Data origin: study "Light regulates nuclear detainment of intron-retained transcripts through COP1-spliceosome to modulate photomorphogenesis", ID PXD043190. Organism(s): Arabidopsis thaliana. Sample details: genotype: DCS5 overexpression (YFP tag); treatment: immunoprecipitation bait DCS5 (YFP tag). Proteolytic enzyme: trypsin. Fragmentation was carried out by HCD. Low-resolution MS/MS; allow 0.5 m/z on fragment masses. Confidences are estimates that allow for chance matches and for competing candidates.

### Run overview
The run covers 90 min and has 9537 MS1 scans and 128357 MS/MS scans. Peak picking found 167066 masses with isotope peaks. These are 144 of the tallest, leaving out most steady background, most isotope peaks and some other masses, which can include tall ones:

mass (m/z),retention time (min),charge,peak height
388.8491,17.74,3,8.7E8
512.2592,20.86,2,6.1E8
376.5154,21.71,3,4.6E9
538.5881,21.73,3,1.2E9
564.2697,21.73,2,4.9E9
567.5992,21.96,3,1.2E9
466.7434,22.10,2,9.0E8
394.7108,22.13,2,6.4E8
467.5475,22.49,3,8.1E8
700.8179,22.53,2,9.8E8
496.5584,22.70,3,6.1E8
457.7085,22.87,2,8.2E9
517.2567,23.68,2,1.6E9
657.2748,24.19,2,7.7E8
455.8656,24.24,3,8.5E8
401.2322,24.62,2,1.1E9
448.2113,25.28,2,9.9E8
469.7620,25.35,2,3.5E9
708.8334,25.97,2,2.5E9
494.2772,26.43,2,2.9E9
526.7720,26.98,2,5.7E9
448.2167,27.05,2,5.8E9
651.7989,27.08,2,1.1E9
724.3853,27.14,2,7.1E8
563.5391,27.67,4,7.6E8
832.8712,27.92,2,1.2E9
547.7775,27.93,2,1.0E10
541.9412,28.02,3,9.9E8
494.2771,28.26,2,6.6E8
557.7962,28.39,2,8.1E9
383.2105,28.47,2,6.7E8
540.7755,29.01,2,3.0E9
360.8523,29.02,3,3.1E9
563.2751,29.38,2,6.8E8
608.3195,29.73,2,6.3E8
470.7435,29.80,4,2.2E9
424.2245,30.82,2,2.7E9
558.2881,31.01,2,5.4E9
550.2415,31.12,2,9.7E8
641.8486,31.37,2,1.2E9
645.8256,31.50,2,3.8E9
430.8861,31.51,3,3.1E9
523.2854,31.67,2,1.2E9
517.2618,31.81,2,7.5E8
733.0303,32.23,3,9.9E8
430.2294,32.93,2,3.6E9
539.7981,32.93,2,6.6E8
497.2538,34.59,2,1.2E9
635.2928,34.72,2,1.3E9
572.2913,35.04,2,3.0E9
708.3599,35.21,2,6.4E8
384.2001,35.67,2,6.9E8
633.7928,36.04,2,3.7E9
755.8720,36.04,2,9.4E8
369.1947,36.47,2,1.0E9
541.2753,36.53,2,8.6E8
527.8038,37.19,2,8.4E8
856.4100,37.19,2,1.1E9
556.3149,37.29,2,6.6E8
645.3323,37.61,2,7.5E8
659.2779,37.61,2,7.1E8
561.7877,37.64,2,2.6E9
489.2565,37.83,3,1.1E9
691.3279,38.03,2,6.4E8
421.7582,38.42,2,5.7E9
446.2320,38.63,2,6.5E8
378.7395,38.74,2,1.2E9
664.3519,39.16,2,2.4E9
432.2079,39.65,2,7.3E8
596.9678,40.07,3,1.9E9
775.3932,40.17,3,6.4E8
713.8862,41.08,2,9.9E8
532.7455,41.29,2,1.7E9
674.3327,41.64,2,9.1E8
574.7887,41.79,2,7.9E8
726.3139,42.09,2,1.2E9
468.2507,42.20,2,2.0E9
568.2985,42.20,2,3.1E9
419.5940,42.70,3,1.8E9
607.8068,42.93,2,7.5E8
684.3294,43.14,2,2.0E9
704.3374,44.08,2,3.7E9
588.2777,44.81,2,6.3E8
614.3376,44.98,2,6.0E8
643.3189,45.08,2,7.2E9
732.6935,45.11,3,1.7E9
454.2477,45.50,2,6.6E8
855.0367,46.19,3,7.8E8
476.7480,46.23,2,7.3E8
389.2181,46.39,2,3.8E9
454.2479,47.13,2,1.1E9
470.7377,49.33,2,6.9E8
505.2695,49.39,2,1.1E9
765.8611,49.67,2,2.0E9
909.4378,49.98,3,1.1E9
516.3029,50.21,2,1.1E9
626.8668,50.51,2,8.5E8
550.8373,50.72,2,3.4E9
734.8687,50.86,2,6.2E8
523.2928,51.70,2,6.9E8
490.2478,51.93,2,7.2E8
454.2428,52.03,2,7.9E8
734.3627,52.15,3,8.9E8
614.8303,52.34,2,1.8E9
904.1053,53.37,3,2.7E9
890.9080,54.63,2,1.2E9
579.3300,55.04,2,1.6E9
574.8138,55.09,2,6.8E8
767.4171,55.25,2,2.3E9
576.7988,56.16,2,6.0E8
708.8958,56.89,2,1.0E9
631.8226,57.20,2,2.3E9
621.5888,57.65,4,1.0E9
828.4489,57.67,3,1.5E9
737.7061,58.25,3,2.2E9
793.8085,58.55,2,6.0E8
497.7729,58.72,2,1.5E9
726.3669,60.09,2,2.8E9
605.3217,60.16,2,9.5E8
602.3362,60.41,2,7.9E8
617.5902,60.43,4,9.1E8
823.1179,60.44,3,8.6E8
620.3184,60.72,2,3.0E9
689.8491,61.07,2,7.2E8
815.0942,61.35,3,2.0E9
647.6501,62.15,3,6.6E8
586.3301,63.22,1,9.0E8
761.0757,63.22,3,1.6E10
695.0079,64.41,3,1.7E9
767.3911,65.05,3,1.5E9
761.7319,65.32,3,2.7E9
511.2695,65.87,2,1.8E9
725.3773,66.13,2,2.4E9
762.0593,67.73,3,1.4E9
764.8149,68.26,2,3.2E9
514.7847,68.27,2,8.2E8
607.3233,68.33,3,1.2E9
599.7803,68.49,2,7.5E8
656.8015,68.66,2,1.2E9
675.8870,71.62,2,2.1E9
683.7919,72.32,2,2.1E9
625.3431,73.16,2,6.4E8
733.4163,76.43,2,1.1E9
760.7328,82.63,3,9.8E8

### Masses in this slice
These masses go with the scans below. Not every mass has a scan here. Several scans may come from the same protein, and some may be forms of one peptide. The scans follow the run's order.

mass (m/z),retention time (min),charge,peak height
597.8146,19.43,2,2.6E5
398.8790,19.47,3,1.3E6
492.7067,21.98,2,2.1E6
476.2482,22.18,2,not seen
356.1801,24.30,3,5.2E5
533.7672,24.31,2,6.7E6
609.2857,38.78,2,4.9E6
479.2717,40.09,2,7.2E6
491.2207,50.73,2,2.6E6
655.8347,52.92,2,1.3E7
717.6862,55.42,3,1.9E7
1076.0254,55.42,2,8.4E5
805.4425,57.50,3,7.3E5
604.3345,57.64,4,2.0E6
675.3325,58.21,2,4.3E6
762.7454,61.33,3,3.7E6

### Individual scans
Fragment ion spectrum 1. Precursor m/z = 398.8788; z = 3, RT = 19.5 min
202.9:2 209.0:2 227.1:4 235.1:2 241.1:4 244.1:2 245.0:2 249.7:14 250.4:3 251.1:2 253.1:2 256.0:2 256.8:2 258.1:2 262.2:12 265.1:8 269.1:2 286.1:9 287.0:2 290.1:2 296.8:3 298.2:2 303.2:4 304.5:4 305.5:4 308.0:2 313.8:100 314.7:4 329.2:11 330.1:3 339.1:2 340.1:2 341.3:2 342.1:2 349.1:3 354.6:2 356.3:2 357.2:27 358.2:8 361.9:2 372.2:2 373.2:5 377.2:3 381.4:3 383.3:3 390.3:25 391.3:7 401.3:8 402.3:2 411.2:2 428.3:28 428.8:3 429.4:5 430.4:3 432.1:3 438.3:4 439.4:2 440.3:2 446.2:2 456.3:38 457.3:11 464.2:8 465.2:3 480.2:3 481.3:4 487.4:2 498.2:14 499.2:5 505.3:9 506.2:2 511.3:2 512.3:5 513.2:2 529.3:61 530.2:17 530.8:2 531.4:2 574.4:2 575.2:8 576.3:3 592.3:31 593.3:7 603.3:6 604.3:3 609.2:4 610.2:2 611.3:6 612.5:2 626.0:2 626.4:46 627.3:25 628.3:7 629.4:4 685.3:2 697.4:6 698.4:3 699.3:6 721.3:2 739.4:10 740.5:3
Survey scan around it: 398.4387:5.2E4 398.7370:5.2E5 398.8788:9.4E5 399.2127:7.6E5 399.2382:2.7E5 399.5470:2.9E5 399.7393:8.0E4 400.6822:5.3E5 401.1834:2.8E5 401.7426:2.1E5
Putative IDs:
- REAVFSDSRK 99%
Assignments: 303.2 = y2+ | 390.3 = y3+ | 505.3 = y4+ | 592.3 = y5+ | 739.4 = y6+ | 286.1 = b2+ | 357.2 = b3+ | 456.3 = b4+ | 603.3 = b5+ | 329.2 = a3+ | 428.3 = a4+ | 358.2 = b3+ isotope | 391.3 = y3+ isotope | 457.3 = b4+ isotope | 506.2 = y4+ isotope | 593.3 = y5+ isotope | 604.3 = b5+ isotope | 740.5 = y6+ isotope

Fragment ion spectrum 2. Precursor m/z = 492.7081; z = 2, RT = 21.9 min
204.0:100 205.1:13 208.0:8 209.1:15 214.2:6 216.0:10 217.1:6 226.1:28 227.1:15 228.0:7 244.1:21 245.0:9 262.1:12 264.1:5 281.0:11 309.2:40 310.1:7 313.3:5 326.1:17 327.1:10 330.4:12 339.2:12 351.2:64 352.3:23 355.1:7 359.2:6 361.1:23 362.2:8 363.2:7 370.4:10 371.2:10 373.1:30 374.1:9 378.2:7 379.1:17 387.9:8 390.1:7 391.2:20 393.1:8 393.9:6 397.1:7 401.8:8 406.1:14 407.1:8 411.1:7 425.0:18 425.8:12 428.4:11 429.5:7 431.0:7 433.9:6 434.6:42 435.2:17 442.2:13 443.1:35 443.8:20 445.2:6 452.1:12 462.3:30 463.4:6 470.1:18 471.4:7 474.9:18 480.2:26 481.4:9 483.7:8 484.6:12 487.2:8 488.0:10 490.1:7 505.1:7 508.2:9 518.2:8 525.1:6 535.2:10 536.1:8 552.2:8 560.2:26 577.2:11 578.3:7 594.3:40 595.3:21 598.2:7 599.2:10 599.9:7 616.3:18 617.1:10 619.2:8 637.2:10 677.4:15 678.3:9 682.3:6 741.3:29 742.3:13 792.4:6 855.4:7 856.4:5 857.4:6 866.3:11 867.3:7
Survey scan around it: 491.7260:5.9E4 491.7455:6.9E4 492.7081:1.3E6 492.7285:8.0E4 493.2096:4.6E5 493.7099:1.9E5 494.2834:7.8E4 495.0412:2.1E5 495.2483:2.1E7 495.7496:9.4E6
Putative IDs:
- ENM(ox)NEFGK 99%
Assignments: 204.0 = y2+ | 351.2 = y3+ | 480.2 = y4+ | 594.3 = y5+ | 741.3 = y6+ | 855.4 = y7+ | 428.4 = y7++ | 244.1 = b2+ | 391.2 = b3+ | 462.3 = y4-H2O+ | 226.1 = b2-H2O+ | 373.1 = b3-H2O+ | 487.2 = b4-H2O+ | 616.3 = b5-H2O+ | 216.0 = a2+ | 483.7 = prec-H2O++ | 463.4 = y4-H2O+ isotope | 481.4 = y4+ isotope | 742.3 = y6+ isotope

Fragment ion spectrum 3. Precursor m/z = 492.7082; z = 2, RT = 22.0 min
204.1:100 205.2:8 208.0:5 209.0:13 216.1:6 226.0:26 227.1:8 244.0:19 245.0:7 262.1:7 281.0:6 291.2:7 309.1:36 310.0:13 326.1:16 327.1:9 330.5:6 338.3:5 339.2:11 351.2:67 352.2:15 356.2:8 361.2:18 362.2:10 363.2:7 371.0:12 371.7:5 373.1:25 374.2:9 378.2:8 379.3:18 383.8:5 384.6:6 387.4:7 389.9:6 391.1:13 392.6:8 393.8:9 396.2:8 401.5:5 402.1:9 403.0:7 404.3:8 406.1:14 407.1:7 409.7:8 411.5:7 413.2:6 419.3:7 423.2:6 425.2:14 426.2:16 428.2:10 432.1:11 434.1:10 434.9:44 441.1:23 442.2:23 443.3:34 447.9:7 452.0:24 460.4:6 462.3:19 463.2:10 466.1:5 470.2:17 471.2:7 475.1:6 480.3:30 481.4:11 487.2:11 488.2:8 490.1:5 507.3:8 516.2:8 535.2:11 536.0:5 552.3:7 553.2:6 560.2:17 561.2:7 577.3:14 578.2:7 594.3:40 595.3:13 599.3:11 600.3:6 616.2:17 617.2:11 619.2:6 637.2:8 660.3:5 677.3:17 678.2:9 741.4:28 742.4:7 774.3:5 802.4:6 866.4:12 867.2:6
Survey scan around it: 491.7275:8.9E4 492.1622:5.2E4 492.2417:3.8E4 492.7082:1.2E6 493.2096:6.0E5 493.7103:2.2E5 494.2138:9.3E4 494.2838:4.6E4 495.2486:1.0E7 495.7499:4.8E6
The same precursor as scan 2 and at about the same time. The peaks in common include scan 2's b2+, b3+, y2+, y3+, y4+, y5+, y6+ and y7++.
Putative IDs:
- ENM(ox)NEFGK 99%
Assignments: 204.1 = y2+ | 351.2 = y3+ | 480.3 = y4+ | 594.3 = y5+ | 741.4 = y6+ | 428.2 = y7++ | 244.0 = b2+ | 391.1 = b3+ | 462.3 = y4-H2O+ | 577.3 = y5-NH3+ | 226.0 = b2-H2O+ | 373.1 = b3-H2O+ | 487.2 = b4-H2O+ | 616.2 = b5-H2O+ | 216.1 = a2+ | 352.2 = y3+ isotope | 481.4 = y4+ isotope | 578.2 = y5-NH3+ isotope | 595.3 = y5+ isotope | 742.4 = y6+ isotope

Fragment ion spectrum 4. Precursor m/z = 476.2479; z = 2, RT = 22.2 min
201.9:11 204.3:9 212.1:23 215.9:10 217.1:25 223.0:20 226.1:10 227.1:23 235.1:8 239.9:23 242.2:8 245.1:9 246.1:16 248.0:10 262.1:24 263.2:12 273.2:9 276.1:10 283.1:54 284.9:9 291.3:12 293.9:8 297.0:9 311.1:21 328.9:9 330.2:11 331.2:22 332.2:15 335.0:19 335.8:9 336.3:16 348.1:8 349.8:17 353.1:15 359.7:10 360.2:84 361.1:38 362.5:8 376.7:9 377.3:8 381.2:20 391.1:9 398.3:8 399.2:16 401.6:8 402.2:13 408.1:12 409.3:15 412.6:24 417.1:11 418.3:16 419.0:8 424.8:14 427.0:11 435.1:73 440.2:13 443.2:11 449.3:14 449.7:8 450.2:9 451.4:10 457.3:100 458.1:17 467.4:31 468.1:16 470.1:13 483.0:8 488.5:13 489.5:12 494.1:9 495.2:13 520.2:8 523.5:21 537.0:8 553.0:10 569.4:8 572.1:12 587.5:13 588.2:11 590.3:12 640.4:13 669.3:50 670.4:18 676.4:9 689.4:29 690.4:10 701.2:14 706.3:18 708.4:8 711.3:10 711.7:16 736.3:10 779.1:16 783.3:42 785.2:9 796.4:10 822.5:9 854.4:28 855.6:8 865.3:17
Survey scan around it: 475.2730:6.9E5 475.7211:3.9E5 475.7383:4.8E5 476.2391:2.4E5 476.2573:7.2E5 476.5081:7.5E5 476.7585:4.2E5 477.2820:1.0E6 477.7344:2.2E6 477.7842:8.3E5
Putative IDs:
- PANPDPNVK 99%
Assignments: 246.1 = y2+ | 360.2 = y3+ | 457.3 = y4+ | 669.3 = y6+ | 783.3 = y7+ | 854.4 = y8+ | 283.1 = b3+ | 495.2 = b5+ | 706.3 = b7+ | 467.4 = prec-H2O++ | 458.1 = y4+ isotope | 670.4 = y6+ isotope | 855.6 = y8+ isotope

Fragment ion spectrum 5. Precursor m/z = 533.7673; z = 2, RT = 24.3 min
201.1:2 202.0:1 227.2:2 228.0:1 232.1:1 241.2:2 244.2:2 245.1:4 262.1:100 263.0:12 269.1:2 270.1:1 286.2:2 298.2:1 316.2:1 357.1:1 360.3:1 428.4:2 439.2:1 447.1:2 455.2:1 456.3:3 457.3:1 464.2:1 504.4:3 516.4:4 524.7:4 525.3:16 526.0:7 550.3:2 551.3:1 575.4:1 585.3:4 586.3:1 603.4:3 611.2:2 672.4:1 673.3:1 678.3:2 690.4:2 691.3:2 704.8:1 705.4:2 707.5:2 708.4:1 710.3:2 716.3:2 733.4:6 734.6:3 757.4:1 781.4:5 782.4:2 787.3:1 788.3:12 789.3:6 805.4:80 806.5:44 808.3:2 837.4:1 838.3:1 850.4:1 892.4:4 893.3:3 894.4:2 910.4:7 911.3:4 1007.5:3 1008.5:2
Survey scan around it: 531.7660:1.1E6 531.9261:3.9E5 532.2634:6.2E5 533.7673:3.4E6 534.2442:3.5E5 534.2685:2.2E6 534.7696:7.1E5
Relative to scan 1, this peptide measures about 128.09 Da lighter. Shared peaks include that scan's b2+, b4+ and b5+. Shifted by that mass: that scan's y3+ to 262.1 (y2+ here).
Putative IDs:
- REAVFSDSR 99%
Assignments: 262.1 = y2+ | 781.4 = y7+ | 910.4 = y8+ | 286.2 = b2+ | 456.3 = b4+ | 603.4 = b5+ | 690.4 = b6+ | 805.4 = b7+ | 244.2 = y2-H2O+ | 245.1 = y2-NH3+ | 585.3 = b5-H2O+ | 788.3 = b7-NH3+ | 782.4 = y7+ isotope | 789.3 = b7-NH3+ isotope | 806.5 = b7+ isotope | 911.3 = y8+ isotope

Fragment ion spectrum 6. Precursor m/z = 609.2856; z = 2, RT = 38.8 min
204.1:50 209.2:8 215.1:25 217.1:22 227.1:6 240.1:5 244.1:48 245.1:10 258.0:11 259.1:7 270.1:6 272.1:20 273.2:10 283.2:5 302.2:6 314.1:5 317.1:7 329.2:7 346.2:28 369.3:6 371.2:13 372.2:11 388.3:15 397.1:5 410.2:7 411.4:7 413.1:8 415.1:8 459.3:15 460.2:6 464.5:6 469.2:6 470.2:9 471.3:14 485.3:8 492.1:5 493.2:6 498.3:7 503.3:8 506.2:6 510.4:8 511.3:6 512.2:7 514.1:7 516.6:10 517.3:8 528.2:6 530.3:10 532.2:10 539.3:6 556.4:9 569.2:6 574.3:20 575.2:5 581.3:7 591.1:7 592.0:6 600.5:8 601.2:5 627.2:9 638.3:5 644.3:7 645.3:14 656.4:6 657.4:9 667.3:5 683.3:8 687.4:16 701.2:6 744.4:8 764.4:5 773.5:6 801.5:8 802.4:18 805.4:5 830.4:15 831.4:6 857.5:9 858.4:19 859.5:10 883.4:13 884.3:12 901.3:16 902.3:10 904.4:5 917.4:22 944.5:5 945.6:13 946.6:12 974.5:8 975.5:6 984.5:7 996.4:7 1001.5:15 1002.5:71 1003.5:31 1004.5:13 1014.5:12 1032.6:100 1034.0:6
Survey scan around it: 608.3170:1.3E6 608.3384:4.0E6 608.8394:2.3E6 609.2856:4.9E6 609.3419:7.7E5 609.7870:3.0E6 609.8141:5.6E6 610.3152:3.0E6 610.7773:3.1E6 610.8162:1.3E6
Putative IDs:
- SEELGQGEAIAN 99%
Assignments: 204.1 = y2+ | 317.1 = y3+ | 388.3 = y4+ | 517.3 = y5+ | 574.3 = y6+ | 1001.5 = y10+ | 217.1 = b2+ | 346.2 = b3+ | 459.3 = b4+ | 644.3 = b6+ | 701.2 = b7+ | 830.4 = b8+ | 901.3 = b9+ | 1014.5 = b10+ | 984.5 = y10-NH3+ | 498.3 = b5-H2O+ | 627.2 = b6-NH3+ | 683.3 = b7-H2O+ | 883.4 = b9-H2O+ | 996.4 = b10-H2O+ | 802.4 = a8+ | 460.2 = b4+ isotope | 575.2 = y6+ isotope | 831.4 = b8+ isotope | 902.3 = b9+ isotope

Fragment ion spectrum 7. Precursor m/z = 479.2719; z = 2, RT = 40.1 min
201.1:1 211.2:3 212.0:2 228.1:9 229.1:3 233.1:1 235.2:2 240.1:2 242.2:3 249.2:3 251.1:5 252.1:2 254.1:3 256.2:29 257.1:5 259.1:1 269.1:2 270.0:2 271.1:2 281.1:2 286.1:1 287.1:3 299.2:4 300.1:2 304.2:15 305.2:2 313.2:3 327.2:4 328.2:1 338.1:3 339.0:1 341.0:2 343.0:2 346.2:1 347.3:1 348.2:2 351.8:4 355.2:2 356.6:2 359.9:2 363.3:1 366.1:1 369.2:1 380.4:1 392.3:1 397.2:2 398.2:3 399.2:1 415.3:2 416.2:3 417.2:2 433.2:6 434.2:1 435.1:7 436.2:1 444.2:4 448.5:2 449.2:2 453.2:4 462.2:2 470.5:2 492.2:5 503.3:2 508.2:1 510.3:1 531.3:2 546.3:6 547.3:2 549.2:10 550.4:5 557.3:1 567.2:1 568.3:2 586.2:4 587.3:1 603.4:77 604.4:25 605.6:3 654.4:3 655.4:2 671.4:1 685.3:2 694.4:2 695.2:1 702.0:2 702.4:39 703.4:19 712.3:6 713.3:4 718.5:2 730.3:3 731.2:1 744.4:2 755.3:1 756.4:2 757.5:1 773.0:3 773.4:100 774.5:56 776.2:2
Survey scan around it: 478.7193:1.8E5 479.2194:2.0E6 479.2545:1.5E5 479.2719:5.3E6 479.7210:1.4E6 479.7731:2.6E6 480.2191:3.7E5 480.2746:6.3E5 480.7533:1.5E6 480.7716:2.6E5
Putative IDs:
- AIAVGLEER 99%
Assignments: 304.2 = y2+ | 433.2 = y3+ | 546.3 = y4+ | 603.4 = y5+ | 702.4 = y6+ | 773.4 = y7+ | 256.2 = b3+ | 355.2 = b4+ | 654.4 = b7+ | 287.1 = y2-NH3+ | 416.2 = y3-NH3+ | 228.1 = a3+ | 434.2 = y3+ isotope | 547.3 = y4+ isotope | 604.4 = y5+ isotope | 703.4 = y6+ isotope | 774.5 = y7+ isotope

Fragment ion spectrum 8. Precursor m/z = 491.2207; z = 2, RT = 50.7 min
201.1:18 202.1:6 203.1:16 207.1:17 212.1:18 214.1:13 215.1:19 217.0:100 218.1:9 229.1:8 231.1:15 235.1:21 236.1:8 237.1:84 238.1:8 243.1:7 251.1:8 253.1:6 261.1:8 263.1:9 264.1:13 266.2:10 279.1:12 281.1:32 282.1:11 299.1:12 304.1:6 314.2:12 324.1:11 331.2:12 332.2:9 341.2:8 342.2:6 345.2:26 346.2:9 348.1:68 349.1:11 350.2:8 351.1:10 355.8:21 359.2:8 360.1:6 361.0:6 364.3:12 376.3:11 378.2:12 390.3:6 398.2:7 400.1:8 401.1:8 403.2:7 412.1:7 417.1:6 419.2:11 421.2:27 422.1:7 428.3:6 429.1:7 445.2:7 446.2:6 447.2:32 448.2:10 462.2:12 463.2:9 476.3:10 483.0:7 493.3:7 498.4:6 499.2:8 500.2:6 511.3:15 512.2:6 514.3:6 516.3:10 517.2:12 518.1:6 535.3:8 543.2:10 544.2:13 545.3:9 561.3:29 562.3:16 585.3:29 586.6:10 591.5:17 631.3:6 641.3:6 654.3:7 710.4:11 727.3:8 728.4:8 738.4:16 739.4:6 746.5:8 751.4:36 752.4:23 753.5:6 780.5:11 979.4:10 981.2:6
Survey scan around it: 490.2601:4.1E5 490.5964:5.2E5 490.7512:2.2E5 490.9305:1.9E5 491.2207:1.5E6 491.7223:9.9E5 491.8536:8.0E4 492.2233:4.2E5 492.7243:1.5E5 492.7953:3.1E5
Putative IDs:
- SEMVNPSFA 99%
Assignments: 237.1 = y2+ | 324.1 = y3+ | 421.2 = y4+ | 535.3 = y5+ | 217.0 = b2+ | 348.1 = b3+ | 447.2 = b4+ | 561.3 = b5+ | 403.2 = y4-H2O+ | 517.2 = y5-H2O+ | 429.1 = b4-H2O+ | 543.2 = b5-H2O+ | 544.2 = b5-NH3+ | 641.3 = b6-NH3+ | 727.3 = b7-H2O+ | 422.1 = y4+ isotope | 448.2 = b4+ isotope

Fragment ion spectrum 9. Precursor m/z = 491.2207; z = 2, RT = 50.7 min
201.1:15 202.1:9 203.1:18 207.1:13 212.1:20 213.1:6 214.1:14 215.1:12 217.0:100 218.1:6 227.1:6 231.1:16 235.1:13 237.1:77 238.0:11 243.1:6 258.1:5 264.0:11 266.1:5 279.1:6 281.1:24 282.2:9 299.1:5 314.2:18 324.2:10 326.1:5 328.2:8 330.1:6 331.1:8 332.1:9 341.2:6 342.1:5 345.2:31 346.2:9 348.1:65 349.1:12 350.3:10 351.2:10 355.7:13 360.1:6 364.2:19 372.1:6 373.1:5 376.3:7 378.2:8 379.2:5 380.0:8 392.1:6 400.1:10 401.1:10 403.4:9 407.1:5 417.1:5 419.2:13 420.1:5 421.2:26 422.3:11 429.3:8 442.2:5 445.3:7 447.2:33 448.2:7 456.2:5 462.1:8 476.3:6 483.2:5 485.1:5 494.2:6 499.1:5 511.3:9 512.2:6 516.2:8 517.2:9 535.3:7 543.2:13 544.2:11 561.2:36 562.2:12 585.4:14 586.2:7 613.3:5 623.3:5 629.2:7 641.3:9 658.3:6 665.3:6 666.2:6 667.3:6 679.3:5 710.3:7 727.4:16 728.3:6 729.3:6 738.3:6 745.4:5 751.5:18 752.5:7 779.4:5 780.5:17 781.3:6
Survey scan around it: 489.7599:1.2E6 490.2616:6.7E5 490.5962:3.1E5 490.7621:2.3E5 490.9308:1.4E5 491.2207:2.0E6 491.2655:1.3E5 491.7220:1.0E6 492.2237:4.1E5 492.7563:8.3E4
The same precursor as scan 8 and at about the same time. The peaks in common include scan 8's b2+, b3+, b4+, b5+, y2+, y3+, y4+ and y5+.
Putative IDs:
- SEMVNPSFA 99%
Assignments: 237.1 = y2+ | 324.2 = y3+ | 421.2 = y4+ | 535.3 = y5+ | 217.0 = b2+ | 348.1 = b3+ | 447.2 = b4+ | 561.2 = b5+ | 658.3 = b6+ | 517.2 = y5-H2O+ | 330.1 = b3-H2O+ | 429.3 = b4-H2O+ | 543.2 = b5-H2O+ | 641.3 = b6-NH3+ | 448.2 = b4+ isotope | 562.2 = b5+ isotope

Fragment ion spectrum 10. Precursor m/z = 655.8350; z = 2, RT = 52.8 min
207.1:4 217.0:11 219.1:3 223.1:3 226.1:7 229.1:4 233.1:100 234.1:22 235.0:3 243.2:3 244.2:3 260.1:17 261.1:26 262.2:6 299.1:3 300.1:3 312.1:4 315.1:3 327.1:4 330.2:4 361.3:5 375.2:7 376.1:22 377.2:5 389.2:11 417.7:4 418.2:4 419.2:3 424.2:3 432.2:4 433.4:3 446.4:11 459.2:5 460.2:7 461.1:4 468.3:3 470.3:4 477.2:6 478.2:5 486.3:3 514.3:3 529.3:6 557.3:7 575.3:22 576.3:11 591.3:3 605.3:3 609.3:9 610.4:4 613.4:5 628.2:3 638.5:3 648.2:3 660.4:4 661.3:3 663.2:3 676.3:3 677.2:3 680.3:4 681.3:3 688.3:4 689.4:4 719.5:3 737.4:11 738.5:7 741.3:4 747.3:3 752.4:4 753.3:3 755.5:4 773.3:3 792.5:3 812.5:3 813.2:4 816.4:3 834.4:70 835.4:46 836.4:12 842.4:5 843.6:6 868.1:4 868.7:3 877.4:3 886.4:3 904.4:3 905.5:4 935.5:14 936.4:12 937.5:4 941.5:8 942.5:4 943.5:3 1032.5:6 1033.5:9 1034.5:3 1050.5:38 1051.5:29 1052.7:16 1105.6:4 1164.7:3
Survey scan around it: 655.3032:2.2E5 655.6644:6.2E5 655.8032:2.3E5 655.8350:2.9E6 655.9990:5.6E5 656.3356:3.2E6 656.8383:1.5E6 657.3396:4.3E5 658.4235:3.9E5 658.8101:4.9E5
Putative IDs:
- FIDTPGAYADLK 99%
Assignments: 260.1 = y2+ | 375.2 = y3+ | 446.4 = y4+ | 609.3 = y5+ | 680.3 = y6+ | 737.4 = y7+ | 834.4 = y8+ | 935.5 = y9+ | 1050.5 = y10+ | 261.1 = b2+ | 376.1 = b3+ | 477.2 = b4+ | 936.4 = b9+ | 1051.5 = b10+ | 1164.7 = b11+ | 591.3 = y5-H2O+ | 816.4 = y8-H2O+ | 1032.5 = y10-H2O+ | 459.2 = b4-H2O+ | 233.1 = a2+ | 1033.5 = b10-H2O+ or y10-NH3+ | 377.2 = b3+ isotope | 610.4 = y5+ isotope | 835.4 = y8+ isotope | 937.5 = b9+ isotope

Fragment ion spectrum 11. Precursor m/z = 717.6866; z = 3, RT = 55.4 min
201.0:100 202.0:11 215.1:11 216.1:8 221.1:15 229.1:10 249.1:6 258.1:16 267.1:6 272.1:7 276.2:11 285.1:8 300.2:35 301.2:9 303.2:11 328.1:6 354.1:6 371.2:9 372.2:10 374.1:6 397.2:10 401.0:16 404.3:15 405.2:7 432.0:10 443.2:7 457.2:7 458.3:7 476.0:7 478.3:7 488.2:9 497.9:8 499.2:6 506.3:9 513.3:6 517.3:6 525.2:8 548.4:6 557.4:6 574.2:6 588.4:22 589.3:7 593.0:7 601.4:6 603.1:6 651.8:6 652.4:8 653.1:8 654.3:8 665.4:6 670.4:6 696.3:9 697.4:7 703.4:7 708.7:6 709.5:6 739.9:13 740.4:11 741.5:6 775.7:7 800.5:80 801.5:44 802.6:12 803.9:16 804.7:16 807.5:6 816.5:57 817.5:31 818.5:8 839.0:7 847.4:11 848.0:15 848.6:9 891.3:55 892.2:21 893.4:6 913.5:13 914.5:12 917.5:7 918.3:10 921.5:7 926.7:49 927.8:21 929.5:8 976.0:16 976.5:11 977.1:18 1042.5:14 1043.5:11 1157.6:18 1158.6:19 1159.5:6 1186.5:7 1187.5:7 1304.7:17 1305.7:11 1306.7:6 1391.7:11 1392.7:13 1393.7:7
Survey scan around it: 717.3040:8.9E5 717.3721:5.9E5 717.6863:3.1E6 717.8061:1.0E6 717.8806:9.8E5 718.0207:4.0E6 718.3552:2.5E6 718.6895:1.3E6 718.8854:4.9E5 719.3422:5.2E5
Putative IDs:
- AEVASSGASSFDELPDALKEK 99%
Assignments: 276.2 = y2+ | 404.3 = y3+ | 588.4 = y5+ | 703.4 = y6+ | 800.5 = y7+ | 401.0 = y7++ | 913.5 = y8+ | 1042.5 = y9+ | 1157.6 = y10+ | 1304.7 = y11+ | 653.1 = y11++ | 1391.7 = y12+ | 696.3 = y12++ | 739.9 = y13++ | 803.9 = y15++ | 891.3 = y17++ | 926.7 = y18++ | 976.0 = y19++ | 201.0 = b2+ | 300.2 = b3+ | 371.2 = b4+ | 847.4 = b10+ | 497.9 = b11++ | 258.1 = y2-H2O+ | 917.5 = y18-H2O++ | 929.5 = b19-H2O++ | 272.1 = a3+ | 589.3 = y5+ isotope | 801.5 = y7+ isotope | 1043.5 = y9+ isotope | 1305.7 = y11+ isotope

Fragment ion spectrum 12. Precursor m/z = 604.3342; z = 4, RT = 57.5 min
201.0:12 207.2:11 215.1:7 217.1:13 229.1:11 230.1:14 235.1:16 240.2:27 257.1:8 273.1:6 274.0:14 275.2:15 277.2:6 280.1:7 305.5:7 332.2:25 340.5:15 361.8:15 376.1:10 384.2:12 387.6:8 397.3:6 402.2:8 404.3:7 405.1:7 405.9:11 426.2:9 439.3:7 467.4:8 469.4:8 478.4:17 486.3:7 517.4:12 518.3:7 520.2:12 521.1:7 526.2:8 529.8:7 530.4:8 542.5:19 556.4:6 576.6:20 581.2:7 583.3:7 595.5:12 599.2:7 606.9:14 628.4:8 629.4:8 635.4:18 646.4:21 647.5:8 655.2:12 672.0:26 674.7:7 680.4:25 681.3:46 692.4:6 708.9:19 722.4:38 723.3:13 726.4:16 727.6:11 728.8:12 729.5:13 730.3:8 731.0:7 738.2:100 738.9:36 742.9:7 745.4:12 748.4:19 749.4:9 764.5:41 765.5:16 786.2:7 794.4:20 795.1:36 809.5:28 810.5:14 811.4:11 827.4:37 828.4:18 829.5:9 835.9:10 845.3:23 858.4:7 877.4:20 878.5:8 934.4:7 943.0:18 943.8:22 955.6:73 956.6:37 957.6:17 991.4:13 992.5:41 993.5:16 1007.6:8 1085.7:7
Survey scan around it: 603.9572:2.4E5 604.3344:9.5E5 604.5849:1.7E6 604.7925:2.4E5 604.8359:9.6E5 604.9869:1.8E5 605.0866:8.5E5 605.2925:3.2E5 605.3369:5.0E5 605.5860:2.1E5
Putative IDs:
- GDTQKPVTLDFEKPLVELEKK 99%
Assignments: 275.2 = y2+ | 404.3 = y3+ | 517.4 = y4+ | 646.4 = y5+ | 745.4 = y6+ | 858.4 = y7+ | 955.6 = y8+ | 478.4 = y8++ | 542.5 = y9++ | 606.9 = y10++ | 680.4 = y11++ | 738.2 = y12++ | 794.4 = y13++ | 845.3 = y14++ | 943.0 = y16++ | 274.0 = b3+ | 402.2 = b4+ | 530.4 = b5+ | 726.4 = b7+ | 827.4 = b8+ | 628.4 = y5-H2O+ | 384.2 = b4-H2O+ | 809.5 = b8-H2O+ | 629.4 = y5-NH3+ or y16+++ | 647.5 = y5+ isotope | 810.5 = b8-H2O+ isotope | 828.4 = b8+ isotope | 956.6 = y8+ isotope

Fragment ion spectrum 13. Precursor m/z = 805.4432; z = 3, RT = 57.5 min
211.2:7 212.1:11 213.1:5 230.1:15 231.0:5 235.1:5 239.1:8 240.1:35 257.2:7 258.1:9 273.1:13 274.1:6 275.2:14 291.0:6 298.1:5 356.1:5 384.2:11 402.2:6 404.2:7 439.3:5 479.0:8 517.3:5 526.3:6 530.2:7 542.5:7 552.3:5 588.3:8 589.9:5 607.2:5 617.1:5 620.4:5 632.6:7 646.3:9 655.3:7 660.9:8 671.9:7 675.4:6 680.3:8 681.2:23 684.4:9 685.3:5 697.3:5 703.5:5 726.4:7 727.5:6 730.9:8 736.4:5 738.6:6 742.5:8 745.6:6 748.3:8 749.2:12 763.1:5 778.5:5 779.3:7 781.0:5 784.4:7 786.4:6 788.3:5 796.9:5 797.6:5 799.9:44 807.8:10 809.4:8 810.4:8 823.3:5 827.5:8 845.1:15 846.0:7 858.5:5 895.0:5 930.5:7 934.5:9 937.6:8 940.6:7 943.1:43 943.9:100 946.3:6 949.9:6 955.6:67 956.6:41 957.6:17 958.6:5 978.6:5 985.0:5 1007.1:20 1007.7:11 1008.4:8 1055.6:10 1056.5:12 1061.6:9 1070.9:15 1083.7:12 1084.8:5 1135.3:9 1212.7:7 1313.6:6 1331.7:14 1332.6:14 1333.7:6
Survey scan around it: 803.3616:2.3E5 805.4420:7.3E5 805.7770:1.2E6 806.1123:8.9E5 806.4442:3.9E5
Same neutral mass as scan 12, at another charge and at about the same time. The peaks in common include that scan's y2+, y4+, y5+, y6+, y7+, y8+, y14++ and y16++.
Putative IDs:
- GDTQKPVTLDFEKPLVELEKK 99%
Assignments: 275.2 = y2+ | 517.3 = y4+ | 646.3 = y5+ | 745.6 = y6+ | 858.5 = y7+ | 955.6 = y8+ | 1083.7 = y9+ | 1212.7 = y10+ | 845.1 = y14++ | 943.1 = y16++ | 1007.1 = y17++ | 748.3 = y19+++ | 402.2 = b4+ | 726.4 = b7+ | 827.5 = b8+ | 1055.6 = b10+ | 1331.7 = b12+ | 937.6 = y8-H2O+ | 384.2 = b4-H2O+ | 809.4 = b8-H2O+ | 1061.6 = b19-H2O++ | 934.5 = y16-NH3++ or y16-H2O++ | 1070.9 = b19++ or y18++ | 799.9 = prec-H2O+++ | 956.6 = y8+ isotope | 1084.8 = y9+ isotope | 1332.6 = b12+ isotope

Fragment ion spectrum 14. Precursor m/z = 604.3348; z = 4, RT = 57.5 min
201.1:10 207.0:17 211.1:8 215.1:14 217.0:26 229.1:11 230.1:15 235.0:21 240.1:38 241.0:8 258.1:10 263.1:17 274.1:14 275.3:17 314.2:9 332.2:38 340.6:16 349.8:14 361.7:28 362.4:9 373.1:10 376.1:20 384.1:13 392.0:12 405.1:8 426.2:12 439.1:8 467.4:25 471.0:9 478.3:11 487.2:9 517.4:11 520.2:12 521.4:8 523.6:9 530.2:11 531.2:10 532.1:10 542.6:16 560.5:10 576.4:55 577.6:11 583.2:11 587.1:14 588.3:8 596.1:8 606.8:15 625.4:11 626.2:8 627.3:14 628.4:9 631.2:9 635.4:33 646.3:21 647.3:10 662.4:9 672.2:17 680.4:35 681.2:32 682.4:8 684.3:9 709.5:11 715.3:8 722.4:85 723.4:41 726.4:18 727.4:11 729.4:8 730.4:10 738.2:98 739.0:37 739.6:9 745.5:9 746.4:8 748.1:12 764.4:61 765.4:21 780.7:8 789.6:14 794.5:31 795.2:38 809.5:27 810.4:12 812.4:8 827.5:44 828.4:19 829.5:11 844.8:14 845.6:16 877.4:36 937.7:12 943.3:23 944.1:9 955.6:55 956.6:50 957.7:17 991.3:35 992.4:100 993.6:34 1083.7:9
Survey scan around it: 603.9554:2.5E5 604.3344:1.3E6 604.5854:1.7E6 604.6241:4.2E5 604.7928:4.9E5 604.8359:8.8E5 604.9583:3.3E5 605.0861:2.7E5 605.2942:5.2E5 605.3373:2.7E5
The same neutral mass as scan 13, at another charge and at about the same time. Recurring here: that scan's b8+, y2+, y4+, y5+, y6+, y8+, y9+ and y16++.
Putative IDs:
- GDTQKPVTLDFEKPLVELEKK 99%
Assignments: 275.3 = y2+ | 517.4 = y4+ | 646.3 = y5+ | 745.5 = y6+ | 955.6 = y8+ | 1083.7 = y9+ | 606.8 = y10++ | 680.4 = y11++ | 738.2 = y12++ | 794.5 = y13++ | 943.3 = y16++ | 274.1 = b3+ | 530.2 = b5+ | 627.3 = b6+ | 314.2 = b6++ | 726.4 = b7+ | 827.5 = b8+ | 730.4 = b13++ | 384.1 = b4-H2O+ | 809.5 = b8-H2O+ | 647.3 = y5+ isotope | 727.4 = b7+ isotope | 810.4 = b8-H2O+ isotope | 828.4 = b8+ isotope

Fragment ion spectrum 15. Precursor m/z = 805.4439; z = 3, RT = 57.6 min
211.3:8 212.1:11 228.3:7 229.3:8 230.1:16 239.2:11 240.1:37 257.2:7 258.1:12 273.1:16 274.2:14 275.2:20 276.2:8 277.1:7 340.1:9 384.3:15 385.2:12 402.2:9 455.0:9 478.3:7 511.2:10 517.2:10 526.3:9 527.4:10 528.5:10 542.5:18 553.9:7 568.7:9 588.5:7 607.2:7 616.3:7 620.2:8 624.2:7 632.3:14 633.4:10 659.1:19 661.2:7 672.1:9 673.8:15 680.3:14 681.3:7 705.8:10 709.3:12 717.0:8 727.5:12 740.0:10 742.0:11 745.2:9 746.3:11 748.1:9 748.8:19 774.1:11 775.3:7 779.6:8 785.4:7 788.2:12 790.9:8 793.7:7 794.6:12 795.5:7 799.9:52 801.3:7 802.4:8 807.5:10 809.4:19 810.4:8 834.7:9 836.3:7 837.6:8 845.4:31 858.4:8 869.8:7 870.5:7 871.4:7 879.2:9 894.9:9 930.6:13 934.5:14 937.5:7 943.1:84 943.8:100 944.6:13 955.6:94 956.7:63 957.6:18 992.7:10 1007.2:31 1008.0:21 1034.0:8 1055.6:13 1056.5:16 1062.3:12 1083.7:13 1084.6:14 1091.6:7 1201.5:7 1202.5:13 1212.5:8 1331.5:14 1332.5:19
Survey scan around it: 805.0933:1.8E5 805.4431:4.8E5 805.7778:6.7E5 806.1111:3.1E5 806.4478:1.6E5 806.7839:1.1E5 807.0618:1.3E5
Same neutral mass as scan 14, in a different charge state and at about the same time. Shared peaks include that scan's y2+, y4+, y8+, y9+, y10++, y11++, y13++ and y16++.
Putative IDs:
- GDTQKPVTLDFEKPLVELEKK 99%
Assignments: 275.2 = y2+ | 517.2 = y4+ | 858.4 = y7+ | 955.6 = y8+ | 478.3 = y8++ | 1083.7 = y9+ | 542.5 = y9++ | 607.2 = y10++ | 680.3 = y11++ | 794.6 = y13++ | 845.4 = y14++ | 894.9 = y15++ | 943.1 = y16++ | 1007.2 = y17++ | 402.2 = b4+ | 1055.6 = b10+ | 528.5 = b10++ | 1202.5 = b11+ | 1331.5 = b12+ | 727.5 = y6-H2O+ | 384.3 = b4-H2O+ | 809.4 = b8-H2O+ | 956.7 = y8+ isotope

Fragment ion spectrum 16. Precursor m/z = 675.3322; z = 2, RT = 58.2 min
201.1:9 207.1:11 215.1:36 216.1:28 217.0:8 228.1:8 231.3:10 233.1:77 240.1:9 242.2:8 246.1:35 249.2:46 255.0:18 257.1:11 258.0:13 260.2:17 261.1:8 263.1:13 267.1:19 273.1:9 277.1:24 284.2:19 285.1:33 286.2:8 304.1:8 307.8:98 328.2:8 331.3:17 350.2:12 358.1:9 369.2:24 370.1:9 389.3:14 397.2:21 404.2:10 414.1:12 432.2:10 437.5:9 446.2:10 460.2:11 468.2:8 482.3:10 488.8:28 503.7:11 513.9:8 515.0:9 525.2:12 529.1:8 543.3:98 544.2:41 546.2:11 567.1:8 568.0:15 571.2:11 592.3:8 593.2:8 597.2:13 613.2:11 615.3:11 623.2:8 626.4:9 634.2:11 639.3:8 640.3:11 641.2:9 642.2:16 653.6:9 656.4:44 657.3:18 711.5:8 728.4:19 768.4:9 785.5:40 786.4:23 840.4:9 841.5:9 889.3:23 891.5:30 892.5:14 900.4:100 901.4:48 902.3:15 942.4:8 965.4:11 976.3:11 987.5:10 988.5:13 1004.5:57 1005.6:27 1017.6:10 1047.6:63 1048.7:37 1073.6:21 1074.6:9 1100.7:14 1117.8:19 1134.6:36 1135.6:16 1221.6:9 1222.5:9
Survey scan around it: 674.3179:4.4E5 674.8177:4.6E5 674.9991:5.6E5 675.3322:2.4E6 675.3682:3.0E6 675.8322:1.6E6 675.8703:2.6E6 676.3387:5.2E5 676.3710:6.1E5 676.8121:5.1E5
Putative IDs:
- GASSFDELPDALK 99%
Assignments: 260.2 = y2+ | 331.3 = y3+ | 446.2 = y4+ | 543.3 = y5+ | 656.4 = y6+ | 785.5 = y7+ | 900.4 = y8+ | 1047.6 = y9+ | 1134.6 = y10+ | 568.0 = y10++ | 1221.6 = y11+ | 216.1 = b3+ | 242.2 = y2-H2O+ | 639.3 = y6-NH3+ | 768.4 = y7-NH3+ | 285.1 = b4-H2O+ | 432.2 = b5-H2O+ | 544.2 = y5+ isotope | 657.3 = y6+ isotope | 786.4 = y7+ isotope | 901.4 = y8+ isotope | 1048.7 = y9+ isotope | 1135.6 = y10+ isotope | 1222.5 = y11+ isotope

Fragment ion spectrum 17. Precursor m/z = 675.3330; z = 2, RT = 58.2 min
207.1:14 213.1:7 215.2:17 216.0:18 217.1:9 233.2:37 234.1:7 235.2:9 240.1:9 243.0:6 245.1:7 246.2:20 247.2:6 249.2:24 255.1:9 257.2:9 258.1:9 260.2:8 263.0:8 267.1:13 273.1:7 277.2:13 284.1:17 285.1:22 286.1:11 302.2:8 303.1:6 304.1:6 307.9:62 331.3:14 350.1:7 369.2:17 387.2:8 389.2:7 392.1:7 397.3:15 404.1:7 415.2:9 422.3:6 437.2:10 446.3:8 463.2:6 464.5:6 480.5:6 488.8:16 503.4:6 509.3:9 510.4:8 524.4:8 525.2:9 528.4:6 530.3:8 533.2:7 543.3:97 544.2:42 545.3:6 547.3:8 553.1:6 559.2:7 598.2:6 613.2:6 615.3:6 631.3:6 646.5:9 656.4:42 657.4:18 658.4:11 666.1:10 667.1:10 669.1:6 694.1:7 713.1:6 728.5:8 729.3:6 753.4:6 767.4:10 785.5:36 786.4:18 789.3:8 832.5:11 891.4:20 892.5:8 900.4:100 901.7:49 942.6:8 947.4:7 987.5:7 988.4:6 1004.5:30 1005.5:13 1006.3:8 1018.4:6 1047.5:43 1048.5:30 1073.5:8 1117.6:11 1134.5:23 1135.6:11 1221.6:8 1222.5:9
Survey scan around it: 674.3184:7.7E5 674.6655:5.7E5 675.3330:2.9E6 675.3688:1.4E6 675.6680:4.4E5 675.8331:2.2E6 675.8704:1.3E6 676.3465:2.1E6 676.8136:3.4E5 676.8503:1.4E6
Same precursor as scan 16 and at about the same time. The peaks in common include that scan's y4+, y5+, y6+, y7+, y8+, y9+, y10+ and y11+.
Putative IDs:
- GASSFDELPDALK 99%
Assignments: 260.2 = y2+ | 331.3 = y3+ | 446.3 = y4+ | 543.3 = y5+ | 656.4 = y6+ | 785.5 = y7+ | 900.4 = y8+ | 1047.5 = y9+ | 524.4 = y9++ | 1134.5 = y10+ | 1221.6 = y11+ | 216.0 = b3+ | 303.1 = b4+ | 767.4 = y7-H2O+ | 1117.6 = y10-NH3+ | 285.1 = b4-H2O+ | 789.3 = b8-H2O+ | 544.2 = y5+ isotope | 657.4 = y6+ isotope | 786.4 = y7+ isotope | 1048.5 = y9+ isotope | 1135.6 = y10+ isotope

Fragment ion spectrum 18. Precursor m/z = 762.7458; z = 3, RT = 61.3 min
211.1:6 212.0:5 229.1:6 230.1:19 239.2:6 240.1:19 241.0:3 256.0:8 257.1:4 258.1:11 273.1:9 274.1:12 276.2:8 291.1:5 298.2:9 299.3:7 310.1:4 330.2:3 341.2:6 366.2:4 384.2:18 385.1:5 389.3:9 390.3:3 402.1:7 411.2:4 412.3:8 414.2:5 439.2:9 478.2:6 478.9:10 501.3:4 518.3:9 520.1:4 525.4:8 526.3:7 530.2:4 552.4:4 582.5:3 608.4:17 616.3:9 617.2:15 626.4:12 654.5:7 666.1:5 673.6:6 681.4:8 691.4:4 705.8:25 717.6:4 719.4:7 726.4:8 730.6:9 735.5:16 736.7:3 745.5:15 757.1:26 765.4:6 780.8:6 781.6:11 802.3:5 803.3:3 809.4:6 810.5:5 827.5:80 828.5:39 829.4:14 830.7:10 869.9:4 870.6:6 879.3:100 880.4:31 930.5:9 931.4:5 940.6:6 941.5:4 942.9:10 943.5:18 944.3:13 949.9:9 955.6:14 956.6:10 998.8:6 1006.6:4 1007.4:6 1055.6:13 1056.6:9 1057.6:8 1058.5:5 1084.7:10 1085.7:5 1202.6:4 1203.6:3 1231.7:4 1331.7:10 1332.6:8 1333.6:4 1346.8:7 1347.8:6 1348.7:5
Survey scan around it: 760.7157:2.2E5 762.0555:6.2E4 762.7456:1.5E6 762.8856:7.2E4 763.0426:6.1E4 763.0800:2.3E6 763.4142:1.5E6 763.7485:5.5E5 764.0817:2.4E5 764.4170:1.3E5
Relative to scan 12, the neutral mass is about 128.09 Da lighter. The peaks in common include that scan's b3+, b4+ and b7+. Moved by the same mass: scan 12's y3+ to 276.2 (y2+ here), y4+ to 389.3 (y3+ here), y5+ to 518.3 (y4+ here), y6+ to 617.2 (y5+ here), y8+ to 827.5 (y7+ here).
Putative IDs:
- GDTQKPVTLDFEKPLVELEK 99%
Assignments: 276.2 = y2+ | 389.3 = y3+ | 518.3 = y4+ | 617.2 = y5+ | 827.5 = y7+ | 955.6 = y8+ | 1084.7 = y9+ | 1231.7 = y10+ | 616.3 = y10++ | 1346.8 = y11+ | 830.7 = y14++ | 879.3 = y15++ | 942.9 = y16++ | 705.8 = y18+++ | 274.1 = b3+ | 402.1 = b4+ | 726.4 = b7+ | 1055.6 = b10+ | 1202.6 = b11+ | 1331.7 = b12+ | 949.9 = b17++ | 258.1 = y2-H2O+ | 384.2 = b4-H2O+ | 757.1 = prec-H2O+++ | 385.1 = b4-H2O+ isotope | 390.3 = y3+ isotope | 828.5 = y7+ isotope | 956.6 = y8+ isotope | 1056.6 = b10+ isotope | 1085.7 = y9+ isotope | 1203.6 = b11+ isotope | 1332.6 = b12+ isotope | 1347.8 = y11+ isotope

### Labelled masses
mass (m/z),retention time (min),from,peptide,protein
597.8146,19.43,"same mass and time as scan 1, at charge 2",REAVFSDSRK,CAC3
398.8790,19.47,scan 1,REAVFSDSRK,CAC3
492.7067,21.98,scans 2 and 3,ENM(ox)NEFGK,CAC3
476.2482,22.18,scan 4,PANPDPNVK,CAC3
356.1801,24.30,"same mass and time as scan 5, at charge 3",REAVFSDSR,CAC3
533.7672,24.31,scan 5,REAVFSDSR,CAC3
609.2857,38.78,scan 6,SEELGQGEAIAN,CAC3
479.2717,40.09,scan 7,AIAVGLEER,CAC3
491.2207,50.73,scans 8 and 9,SEMVNPSFA,CAC3
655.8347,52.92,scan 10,FIDTPGAYADLK,CAC3
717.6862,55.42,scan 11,AEVASSGASSFDELPDALKEK,CAC3
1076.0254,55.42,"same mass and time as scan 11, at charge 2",AEVASSGASSFDELPDALKEK,CAC3
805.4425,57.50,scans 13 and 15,GDTQKPVTLDFEKPLVELEKK,CAC3
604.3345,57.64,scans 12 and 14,GDTQKPVTLDFEKPLVELEKK,CAC3
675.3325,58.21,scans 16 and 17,GASSFDELPDALK,CAC3
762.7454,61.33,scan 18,GDTQKPVTLDFEKPLVELEK,CAC3

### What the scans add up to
- Scans 1, 2, 3, 4, 5, 6, 7, 8, 9, 10, 11, 12, 13, 14, 15, 16, 17 and 18: 12 peptides of Acetyl-coenzyme A carboxylase carboxyl transferase subunit alpha, chloroplastic (CAC3, Q9LD43). These scans cover residues 68-76, 90-110, 249-272, 381-388, 425-434, 482-490, 584-604 and 761-769 of its 769 residues.